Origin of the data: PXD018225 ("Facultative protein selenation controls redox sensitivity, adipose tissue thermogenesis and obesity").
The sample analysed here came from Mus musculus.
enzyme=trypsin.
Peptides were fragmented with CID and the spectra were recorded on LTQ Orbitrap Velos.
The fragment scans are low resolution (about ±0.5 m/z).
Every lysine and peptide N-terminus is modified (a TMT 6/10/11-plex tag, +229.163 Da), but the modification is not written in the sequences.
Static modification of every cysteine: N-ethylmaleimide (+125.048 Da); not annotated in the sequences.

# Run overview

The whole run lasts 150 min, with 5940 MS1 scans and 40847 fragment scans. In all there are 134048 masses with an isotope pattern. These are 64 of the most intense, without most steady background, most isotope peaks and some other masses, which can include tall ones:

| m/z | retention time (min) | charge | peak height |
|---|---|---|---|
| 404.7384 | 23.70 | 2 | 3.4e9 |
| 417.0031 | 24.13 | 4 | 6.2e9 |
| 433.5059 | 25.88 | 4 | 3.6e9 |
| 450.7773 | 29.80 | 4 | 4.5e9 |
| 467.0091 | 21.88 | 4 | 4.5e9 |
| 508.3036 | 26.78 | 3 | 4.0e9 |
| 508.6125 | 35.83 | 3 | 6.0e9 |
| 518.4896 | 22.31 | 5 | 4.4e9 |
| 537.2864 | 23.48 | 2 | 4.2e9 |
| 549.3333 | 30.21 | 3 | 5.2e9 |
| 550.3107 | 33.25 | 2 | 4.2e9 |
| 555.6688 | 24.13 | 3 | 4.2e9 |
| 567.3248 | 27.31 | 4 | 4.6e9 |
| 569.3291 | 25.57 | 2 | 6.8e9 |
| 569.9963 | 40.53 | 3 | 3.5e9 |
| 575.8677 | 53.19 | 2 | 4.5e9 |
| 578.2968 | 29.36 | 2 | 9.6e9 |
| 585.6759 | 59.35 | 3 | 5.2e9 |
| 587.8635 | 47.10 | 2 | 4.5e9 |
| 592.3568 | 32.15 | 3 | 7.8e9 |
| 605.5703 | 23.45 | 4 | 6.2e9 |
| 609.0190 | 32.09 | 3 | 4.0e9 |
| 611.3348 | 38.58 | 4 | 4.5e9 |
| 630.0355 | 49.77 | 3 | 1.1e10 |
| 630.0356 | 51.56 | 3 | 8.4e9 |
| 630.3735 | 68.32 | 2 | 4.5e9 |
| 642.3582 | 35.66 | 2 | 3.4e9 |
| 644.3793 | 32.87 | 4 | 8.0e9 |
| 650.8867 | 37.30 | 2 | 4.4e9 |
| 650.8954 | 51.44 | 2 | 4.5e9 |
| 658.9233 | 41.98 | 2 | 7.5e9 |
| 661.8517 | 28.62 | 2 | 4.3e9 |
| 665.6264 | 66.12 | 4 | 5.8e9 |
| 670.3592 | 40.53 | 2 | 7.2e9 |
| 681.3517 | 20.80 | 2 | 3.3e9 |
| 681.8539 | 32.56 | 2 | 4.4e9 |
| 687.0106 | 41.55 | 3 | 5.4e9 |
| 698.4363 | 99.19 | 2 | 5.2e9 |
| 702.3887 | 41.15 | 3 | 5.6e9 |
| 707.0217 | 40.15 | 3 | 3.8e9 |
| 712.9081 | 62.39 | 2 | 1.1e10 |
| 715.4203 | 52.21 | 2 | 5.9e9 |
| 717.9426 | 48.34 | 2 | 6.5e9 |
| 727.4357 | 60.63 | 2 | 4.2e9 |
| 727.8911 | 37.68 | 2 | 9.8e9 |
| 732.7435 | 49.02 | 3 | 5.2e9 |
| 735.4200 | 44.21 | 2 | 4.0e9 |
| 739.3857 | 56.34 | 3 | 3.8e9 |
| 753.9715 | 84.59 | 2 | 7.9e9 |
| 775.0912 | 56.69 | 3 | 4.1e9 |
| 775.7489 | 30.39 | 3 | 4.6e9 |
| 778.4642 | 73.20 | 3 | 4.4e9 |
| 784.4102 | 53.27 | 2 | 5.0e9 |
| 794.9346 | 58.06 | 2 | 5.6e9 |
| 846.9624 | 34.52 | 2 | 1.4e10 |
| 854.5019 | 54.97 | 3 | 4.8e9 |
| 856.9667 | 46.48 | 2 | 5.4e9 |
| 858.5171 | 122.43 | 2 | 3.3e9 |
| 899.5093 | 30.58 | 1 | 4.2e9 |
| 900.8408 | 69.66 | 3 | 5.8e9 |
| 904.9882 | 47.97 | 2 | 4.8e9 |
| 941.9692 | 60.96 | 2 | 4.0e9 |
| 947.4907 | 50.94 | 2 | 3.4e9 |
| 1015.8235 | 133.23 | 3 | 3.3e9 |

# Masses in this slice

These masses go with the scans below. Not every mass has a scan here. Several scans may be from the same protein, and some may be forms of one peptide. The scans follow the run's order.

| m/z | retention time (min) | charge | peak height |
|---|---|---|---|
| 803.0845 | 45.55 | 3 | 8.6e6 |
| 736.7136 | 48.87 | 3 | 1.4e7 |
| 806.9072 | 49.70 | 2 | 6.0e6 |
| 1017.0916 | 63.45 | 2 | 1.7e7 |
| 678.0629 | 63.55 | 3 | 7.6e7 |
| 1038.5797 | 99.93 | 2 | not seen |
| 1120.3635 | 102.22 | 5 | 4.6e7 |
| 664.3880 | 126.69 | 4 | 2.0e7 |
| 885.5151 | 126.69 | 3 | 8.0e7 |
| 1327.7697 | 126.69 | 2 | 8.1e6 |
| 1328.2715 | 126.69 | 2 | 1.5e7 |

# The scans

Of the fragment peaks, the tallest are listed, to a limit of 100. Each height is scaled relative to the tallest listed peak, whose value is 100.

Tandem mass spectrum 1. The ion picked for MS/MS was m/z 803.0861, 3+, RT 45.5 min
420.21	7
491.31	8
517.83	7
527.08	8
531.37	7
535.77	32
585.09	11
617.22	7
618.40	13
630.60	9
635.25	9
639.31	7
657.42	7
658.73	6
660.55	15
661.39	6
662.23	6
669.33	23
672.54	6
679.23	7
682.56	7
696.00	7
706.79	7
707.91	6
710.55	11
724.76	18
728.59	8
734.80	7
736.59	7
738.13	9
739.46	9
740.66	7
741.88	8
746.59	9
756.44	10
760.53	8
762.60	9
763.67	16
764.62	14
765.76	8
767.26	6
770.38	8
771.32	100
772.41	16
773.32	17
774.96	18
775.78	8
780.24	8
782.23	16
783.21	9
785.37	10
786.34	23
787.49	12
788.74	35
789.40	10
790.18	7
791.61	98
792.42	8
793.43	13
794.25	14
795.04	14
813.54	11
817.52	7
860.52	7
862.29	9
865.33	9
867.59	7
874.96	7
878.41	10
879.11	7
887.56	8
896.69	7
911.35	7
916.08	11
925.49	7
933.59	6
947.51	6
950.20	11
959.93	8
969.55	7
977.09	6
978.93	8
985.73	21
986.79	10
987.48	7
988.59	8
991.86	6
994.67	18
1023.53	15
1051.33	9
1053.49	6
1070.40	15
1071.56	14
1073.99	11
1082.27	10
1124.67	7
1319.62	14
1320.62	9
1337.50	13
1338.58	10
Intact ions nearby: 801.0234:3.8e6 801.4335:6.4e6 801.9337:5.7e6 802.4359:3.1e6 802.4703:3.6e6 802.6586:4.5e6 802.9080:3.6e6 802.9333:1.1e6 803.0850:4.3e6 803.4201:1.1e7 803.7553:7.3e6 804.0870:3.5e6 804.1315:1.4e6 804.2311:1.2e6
Best match: LVASGPSQTPVFETEGSAGTSR 90%
Protein: CST complex subunit CTC1 (Ctc1, Q5SUQ9)
Matched peaks:
m/z 420.21: y4
m/z 491.31: y5
m/z 535.77: b9++
m/z 635.25: y7
m/z 657.42: b5
m/z 669.33: y13++
m/z 813.54: b14-H2O++ or a7
m/z 865.33: y9
m/z 950.20: b17-H2O++
m/z 969.55: b8
m/z 985.73: b18-H2O++
m/z 994.67: b18++ or y10
m/z 1337.50: y13
m/z 1338.58: y13 isotope

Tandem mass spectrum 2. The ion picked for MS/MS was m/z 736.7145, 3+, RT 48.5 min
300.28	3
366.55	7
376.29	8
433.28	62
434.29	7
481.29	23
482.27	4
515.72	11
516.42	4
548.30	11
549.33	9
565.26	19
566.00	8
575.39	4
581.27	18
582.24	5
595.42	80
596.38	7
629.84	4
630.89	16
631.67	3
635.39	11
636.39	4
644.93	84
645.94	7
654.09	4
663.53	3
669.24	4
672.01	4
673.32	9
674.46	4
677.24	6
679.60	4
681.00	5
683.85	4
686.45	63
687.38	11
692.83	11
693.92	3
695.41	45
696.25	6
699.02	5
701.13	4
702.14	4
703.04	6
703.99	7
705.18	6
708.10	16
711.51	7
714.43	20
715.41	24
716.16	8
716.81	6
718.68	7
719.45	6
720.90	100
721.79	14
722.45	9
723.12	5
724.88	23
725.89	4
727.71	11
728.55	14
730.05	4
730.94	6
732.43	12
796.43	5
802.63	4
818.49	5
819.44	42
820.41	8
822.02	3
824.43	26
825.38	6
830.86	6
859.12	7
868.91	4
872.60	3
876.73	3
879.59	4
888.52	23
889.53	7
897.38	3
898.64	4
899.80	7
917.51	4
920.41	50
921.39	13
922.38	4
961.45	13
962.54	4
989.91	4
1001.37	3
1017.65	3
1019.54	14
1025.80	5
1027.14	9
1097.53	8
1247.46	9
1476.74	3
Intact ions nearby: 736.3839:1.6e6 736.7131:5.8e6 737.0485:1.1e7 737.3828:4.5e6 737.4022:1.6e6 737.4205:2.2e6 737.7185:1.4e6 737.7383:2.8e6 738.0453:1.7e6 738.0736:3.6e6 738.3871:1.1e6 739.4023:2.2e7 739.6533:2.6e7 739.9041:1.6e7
Best match: PVCGLHCVTSPSDGK 99%
Protein: Phosphatidylserine decarboxylase proenzyme, mitochondrial (Pisd, Q8BSF4)
Matched peaks:
m/z 376.29: y1
m/z 433.28: y2
m/z 434.29: y2 isotope
m/z 481.29: b6++
m/z 548.30: y3
m/z 595.42: b7++
m/z 635.39: y4
m/z 644.93: b8++
m/z 686.45: b9-H2O++
m/z 692.83: y10++
m/z 695.41: b9++
m/z 714.43: y5-H2O
m/z 715.41: y5-NH3
m/z 732.43: y5
m/z 819.44: y6
m/z 820.41: y6 isotope
m/z 824.43: b5
m/z 825.38: b5 isotope
m/z 830.86: b12++
m/z 888.52: b13++
m/z 920.41: y7
m/z 921.39: y7 isotope
m/z 961.45: b6
m/z 962.54: b6 isotope
m/z 1019.54: y8
m/z 1247.46: y9
m/z 1476.74: b10

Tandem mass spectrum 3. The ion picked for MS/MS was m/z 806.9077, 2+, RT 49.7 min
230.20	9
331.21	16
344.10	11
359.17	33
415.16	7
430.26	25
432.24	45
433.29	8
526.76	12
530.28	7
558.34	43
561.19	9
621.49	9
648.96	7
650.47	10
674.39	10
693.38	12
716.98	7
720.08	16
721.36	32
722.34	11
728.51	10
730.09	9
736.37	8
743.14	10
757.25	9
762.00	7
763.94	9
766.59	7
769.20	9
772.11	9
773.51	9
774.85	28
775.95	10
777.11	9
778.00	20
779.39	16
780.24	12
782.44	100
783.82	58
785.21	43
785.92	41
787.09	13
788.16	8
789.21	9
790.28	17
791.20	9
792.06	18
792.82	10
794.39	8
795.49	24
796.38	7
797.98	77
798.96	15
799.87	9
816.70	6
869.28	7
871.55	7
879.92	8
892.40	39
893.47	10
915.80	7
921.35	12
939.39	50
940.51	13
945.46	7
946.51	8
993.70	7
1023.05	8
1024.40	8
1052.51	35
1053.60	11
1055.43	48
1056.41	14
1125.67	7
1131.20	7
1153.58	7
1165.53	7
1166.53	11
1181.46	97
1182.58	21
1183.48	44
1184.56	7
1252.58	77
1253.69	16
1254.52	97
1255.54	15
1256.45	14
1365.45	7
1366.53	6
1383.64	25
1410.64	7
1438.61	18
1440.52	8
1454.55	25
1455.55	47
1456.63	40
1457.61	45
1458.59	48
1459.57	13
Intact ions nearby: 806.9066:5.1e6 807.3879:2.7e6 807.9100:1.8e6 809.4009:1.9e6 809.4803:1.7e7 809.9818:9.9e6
Best match: EAQYSMLEAWR 99%
Protein: Tumor necrosis factor receptor superfamily member 1A (Tnfrsf1a, P25118)
Matched peaks:
m/z 331.21: a1
m/z 344.10: y2-NH3
m/z 359.17: b1
m/z 415.16: y3-NH3
m/z 430.26: b2
m/z 432.24: y3
m/z 433.29: y3 isotope
m/z 530.28: a3
m/z 558.34: b3
m/z 561.19: y4
m/z 674.39: y5
m/z 693.38: a4
m/z 721.36: b4
m/z 722.34: b4 isotope
m/z 790.28: b5-H2O
m/z 791.20: b5-H2O isotope
m/z 797.98: prec-H2O++
m/z 892.40: y7
m/z 893.47: y7 isotope
m/z 921.35: b6-H2O
m/z 939.39: b6
m/z 940.51: b6 isotope
m/z 1052.51: b7
m/z 1053.60: b7 isotope
m/z 1055.43: y8
m/z 1056.41: y8 isotope
m/z 1153.58: a8
m/z 1165.53: y9-H2O
m/z 1166.53: y9-NH3
m/z 1181.46: b8
m/z 1182.58: b8 isotope
m/z 1183.48: y9
m/z 1184.56: y9 isotope
m/z 1252.58: b9
m/z 1253.69: b9 isotope
m/z 1254.52: y10
m/z 1255.54: y10 isotope
m/z 1410.64: a10
m/z 1438.61: b10

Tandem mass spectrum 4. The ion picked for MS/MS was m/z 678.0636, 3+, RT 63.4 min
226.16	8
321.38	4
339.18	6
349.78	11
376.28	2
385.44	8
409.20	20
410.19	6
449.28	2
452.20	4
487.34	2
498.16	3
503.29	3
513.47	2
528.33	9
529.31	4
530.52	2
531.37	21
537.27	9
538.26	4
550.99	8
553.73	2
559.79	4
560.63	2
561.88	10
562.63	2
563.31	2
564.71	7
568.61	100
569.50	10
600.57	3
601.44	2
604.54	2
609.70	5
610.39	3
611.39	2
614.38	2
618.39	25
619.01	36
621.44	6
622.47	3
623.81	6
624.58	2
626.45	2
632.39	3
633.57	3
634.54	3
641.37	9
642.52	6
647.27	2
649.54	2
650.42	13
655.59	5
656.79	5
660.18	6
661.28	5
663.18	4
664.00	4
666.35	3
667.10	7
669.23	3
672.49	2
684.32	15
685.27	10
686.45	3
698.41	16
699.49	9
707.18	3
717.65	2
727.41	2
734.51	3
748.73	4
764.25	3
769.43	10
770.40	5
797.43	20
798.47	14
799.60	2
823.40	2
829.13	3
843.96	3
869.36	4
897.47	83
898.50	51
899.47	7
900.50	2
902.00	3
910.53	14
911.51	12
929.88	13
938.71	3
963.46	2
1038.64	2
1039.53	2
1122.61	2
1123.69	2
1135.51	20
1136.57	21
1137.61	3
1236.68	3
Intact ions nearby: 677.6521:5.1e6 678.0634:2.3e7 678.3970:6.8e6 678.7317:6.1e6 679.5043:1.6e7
Best match: QGILGAQPQLIFQPHR 99%
Protein: Cell cycle and apoptosis regulator protein 2 (Ccar2, Q8VDP4)
Matched peaks:
m/z 349.78: b5++
m/z 385.44: b6++
m/z 409.20: y3
m/z 410.19: y3 isotope
m/z 528.33: b3
m/z 529.31: b3 isotope
m/z 537.27: y4
m/z 538.26: y4 isotope
m/z 561.88: b9++
m/z 568.61: y9++
m/z 618.39: b10++
m/z 632.39: y10++
m/z 641.37: b4
m/z 684.32: y5
m/z 698.41: b5
m/z 769.43: b6
m/z 770.40: b6 isotope
m/z 797.43: y6
m/z 897.47: b7
m/z 898.50: b7 isotope
m/z 910.53: y7
m/z 929.88: b15++
m/z 1038.64: y8
m/z 1039.53: y8 isotope
m/z 1122.61: b9
m/z 1135.51: y9

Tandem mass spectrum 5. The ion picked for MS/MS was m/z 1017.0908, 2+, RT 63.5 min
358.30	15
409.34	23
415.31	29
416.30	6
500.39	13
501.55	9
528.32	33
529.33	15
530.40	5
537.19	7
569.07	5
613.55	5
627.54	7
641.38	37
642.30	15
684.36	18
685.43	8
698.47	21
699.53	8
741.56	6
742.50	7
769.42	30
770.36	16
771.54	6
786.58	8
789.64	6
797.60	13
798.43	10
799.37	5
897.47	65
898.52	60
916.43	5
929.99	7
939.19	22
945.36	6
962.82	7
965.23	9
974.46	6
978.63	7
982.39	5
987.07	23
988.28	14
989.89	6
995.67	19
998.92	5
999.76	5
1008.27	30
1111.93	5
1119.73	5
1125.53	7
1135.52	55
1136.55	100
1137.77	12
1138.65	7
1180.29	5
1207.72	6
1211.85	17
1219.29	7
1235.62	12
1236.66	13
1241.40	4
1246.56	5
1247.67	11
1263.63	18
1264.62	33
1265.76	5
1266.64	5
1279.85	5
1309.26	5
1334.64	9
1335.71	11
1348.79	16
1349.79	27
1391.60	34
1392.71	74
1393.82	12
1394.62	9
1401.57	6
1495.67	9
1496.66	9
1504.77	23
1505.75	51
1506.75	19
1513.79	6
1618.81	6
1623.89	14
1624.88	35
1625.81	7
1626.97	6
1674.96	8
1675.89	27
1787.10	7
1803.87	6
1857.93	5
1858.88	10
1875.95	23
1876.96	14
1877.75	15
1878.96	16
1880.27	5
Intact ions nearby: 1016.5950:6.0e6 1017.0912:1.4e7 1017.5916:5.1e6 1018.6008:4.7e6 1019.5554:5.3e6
Best match: QGILGAQ(+0.98)PQLIFQPHR 45% or QGILGAQPQLIFQPHR via the M+1 peak 20% or QGILGAQPQ(+0.98)LIFQPHR 20%
Protein: Cell cycle and apoptosis regulator protein 2 (Ccar2, Q8VDP4)
Matched peaks for the first candidate:
m/z 358.30: b1
m/z 409.34: y3
m/z 415.31: b2
m/z 416.30: b2 isotope
m/z 500.39: a3
m/z 528.32: b3
m/z 529.33: b3 isotope
m/z 537.19: y4
m/z 613.55: a4
m/z 641.38: b4
m/z 642.30: b4 isotope
m/z 684.36: y5
m/z 685.43: y5 isotope
m/z 698.47: b5
m/z 699.53: b5 isotope
m/z 741.56: a6
m/z 769.42: b6
m/z 770.36: b6 isotope
m/z 797.60: y6
m/z 929.99: b15++
m/z 978.63: b8-NH3
m/z 995.67: b8
m/z 1008.27: prec-H2O++
m/z 1135.52: y9
m/z 1236.66: b10
m/z 1247.67: y10-NH3
m/z 1264.62: y10
m/z 1265.76: y10 isotope
m/z 1335.71: y11
m/z 1349.79: b11
m/z 1392.71: y12
m/z 1393.82: y12 isotope
m/z 1505.75: y13
m/z 1506.75: y13 isotope
m/z 1618.81: y14
m/z 1624.88: b13
m/z 1625.81: b13 isotope
m/z 1675.89: y15
m/z 1858.88: b15

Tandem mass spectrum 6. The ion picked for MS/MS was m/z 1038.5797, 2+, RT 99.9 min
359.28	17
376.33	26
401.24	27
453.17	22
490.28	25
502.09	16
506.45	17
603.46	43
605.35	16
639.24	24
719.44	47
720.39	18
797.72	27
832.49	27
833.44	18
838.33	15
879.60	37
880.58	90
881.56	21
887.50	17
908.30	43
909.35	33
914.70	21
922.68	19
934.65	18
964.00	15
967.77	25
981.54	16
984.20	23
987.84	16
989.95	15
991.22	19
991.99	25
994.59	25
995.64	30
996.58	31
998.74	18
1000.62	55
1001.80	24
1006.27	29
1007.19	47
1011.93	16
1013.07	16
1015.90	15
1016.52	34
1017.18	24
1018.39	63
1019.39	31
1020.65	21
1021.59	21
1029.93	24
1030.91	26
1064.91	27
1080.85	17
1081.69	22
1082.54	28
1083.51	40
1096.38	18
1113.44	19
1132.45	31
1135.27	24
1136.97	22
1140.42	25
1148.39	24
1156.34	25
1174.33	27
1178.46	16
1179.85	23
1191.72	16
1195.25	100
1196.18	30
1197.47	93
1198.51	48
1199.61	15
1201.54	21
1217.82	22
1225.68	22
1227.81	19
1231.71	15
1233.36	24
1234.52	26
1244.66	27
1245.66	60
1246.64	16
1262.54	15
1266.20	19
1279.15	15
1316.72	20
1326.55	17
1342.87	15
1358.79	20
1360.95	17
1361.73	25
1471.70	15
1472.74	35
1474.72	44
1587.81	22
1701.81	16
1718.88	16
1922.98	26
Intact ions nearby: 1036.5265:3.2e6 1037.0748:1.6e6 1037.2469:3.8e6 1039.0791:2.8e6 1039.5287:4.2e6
Best match: EFVNLYSDYILNK 99%
Protein: Ubiquitin-protein ligase E3A (Ube3a, O08759)
Matched peaks:
m/z 359.28: b1
m/z 376.33: y1
m/z 490.28: y2
m/z 506.45: b2
m/z 603.46: y3
m/z 605.35: b3
m/z 719.44: b4
m/z 720.39: b4 isotope
m/z 832.49: b5
m/z 833.44: b5 isotope
m/z 879.60: y5
m/z 994.59: y6
m/z 995.64: b6
m/z 1081.69: y7
m/z 1082.54: b7
m/z 1244.66: y8
m/z 1471.70: y10

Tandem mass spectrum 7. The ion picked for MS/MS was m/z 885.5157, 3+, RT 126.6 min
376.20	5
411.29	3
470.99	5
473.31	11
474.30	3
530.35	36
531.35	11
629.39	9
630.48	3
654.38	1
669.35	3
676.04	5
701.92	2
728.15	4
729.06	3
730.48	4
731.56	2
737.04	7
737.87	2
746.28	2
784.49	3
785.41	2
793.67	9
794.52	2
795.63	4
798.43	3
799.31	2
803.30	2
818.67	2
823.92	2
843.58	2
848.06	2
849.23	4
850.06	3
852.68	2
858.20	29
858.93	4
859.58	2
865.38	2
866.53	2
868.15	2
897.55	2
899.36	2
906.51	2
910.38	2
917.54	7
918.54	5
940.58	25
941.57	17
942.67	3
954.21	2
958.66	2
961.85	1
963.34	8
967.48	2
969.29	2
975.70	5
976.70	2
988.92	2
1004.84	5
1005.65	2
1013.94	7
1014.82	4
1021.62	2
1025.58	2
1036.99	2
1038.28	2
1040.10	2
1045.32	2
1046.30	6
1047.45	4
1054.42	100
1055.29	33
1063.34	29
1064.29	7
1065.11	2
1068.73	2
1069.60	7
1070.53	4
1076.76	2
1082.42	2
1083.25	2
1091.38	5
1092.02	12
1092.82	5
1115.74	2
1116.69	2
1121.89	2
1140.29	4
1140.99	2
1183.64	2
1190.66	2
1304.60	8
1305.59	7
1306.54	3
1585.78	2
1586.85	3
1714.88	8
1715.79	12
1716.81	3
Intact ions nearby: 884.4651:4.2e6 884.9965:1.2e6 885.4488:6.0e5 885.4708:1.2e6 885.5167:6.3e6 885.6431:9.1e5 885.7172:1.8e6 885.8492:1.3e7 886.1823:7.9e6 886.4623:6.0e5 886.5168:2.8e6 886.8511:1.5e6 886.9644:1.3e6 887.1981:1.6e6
Best match: LFSQLVESGNPALEPLTVGPK 99%
Protein: Gametogenetin-binding protein 2 (Ggnbp2, Q5SV77)
Matched peaks:
m/z 376.20: y1
m/z 473.31: y2
m/z 474.30: y2 isotope
m/z 530.35: y3
m/z 531.35: y3 isotope
m/z 629.39: y4
m/z 630.48: y4 isotope
m/z 676.04: y11++
m/z 730.48: y5
m/z 731.56: y5 isotope
m/z 737.04: b12++
m/z 784.49: b13-H2O++
m/z 793.67: b13++
m/z 858.20: b14++
m/z 897.55: b15-H2O++
m/z 917.54: b6
m/z 940.58: y7
m/z 941.57: y7 isotope
m/z 963.34: b16++
m/z 975.70: y17++
m/z 1054.42: b18-H2O++
m/z 1063.34: b18++
m/z 1069.60: y8
m/z 1070.53: y8 isotope
m/z 1092.02: b19++
m/z 1140.29: b20++
m/z 1304.60: b10
m/z 1305.59: b10 isotope
m/z 1585.78: b13
m/z 1714.88: b14

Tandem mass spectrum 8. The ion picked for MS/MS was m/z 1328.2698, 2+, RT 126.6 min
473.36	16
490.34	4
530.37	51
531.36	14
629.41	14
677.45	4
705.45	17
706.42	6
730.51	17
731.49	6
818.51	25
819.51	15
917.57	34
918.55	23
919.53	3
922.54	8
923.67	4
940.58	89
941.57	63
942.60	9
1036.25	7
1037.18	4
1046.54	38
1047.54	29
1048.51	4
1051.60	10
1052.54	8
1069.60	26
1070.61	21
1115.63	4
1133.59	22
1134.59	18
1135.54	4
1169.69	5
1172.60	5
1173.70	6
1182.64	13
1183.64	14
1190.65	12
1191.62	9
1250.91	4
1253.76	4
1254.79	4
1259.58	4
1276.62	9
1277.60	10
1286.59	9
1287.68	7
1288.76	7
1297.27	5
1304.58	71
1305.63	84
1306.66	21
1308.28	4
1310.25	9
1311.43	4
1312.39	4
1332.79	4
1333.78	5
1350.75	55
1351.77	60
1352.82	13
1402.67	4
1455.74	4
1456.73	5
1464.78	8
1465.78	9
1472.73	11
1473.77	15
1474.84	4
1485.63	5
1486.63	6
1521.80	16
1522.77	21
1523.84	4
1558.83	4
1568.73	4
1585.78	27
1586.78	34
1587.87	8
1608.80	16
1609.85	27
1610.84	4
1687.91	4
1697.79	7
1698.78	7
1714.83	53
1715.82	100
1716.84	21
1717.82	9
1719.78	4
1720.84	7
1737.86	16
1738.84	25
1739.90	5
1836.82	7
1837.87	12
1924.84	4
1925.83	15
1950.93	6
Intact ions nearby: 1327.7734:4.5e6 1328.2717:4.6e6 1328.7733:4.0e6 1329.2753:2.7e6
Best match: LFSQLVESGNPALEPLTVGPK via the M+1 peak 65% or LFSQLVESGN(+0.98)PALEPLTVGPK 35%
Protein: Gametogenetin-binding protein 2 (Ggnbp2, Q5SV77)
Matched peaks for the first candidate:
m/z 473.36: y2
m/z 490.34: b2
m/z 530.37: y3
m/z 531.36: y3 isotope
m/z 629.41: y4
m/z 677.45: a4
m/z 705.45: b4
m/z 706.42: b4 isotope
m/z 730.51: y5
m/z 731.49: y5 isotope
m/z 818.51: b5
m/z 819.51: b5 isotope
m/z 917.57: b6
m/z 918.55: b6 isotope
m/z 922.54: y7-H2O
m/z 923.67: y7-H2O isotope
m/z 940.58: y7
m/z 941.57: y7 isotope
m/z 1046.54: b7
m/z 1047.54: b7 isotope
m/z 1051.60: y8-H2O
m/z 1069.60: y8
m/z 1070.61: y8 isotope
m/z 1115.63: b8-H2O
m/z 1133.59: b8
m/z 1134.59: b8 isotope
m/z 1172.60: b9-H2O
m/z 1173.70: b9-NH3
m/z 1182.64: y9
m/z 1190.65: b9
m/z 1191.62: b9 isotope
m/z 1253.76: y10
m/z 1254.79: y10 isotope
m/z 1276.62: a10
m/z 1286.59: b10-H2O
m/z 1304.58: b10
m/z 1332.79: y11-H2O
m/z 1333.78: y11-NH3
m/z 1350.75: y11
m/z 1455.74: b12-NH3
m/z 1464.78: y12
m/z 1465.78: y12 isotope
m/z 1472.73: b12
m/z 1521.80: y13
m/z 1568.73: b13-NH3
m/z 1585.78: b13
m/z 1608.80: y14
m/z 1697.79: b14-NH3
m/z 1698.78: b14-NH3 isotope
m/z 1714.83: b14
m/z 1720.84: y15-NH3
m/z 1737.86: y15

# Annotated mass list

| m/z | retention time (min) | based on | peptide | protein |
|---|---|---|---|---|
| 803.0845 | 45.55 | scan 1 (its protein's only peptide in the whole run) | LVASGPSQTPVFETEGSAGTSR | Ctc1 (rests on one peptide) |
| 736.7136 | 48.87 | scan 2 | PVCGLHCVTSPSDGK | Pisd |
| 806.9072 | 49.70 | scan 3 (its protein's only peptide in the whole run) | EAQYSMLEAWR | Tnfrsf1a (rests on one peptide) |
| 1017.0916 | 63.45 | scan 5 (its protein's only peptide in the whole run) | QGILGAQ(+0.98)PQLIFQPHR (uncertain) | Ccar2 (rests on one peptide) |
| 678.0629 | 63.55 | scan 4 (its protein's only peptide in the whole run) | QGILGAQPQLIFQPHR | Ccar2 (rests on one peptide) |
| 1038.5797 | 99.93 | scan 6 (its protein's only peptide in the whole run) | EFVNLYSDYILNK | Ube3a (rests on one peptide) |
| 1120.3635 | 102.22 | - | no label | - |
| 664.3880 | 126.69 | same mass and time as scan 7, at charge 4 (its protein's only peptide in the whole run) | LFSQLVESGNPALEPLTVGPK | Ggnbp2 (rests on one peptide) |
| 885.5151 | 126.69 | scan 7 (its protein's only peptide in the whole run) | LFSQLVESGNPALEPLTVGPK | Ggnbp2 (rests on one peptide) |
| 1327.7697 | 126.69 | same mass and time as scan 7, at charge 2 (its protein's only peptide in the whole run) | LFSQLVESGNPALEPLTVGPK | Ggnbp2 (rests on one peptide) |
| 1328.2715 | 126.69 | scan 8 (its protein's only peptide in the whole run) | LFSQLVESGNPALEPLTVGPK via the M+1 peak (uncertain) | Ggnbp2 (rests on one peptide) |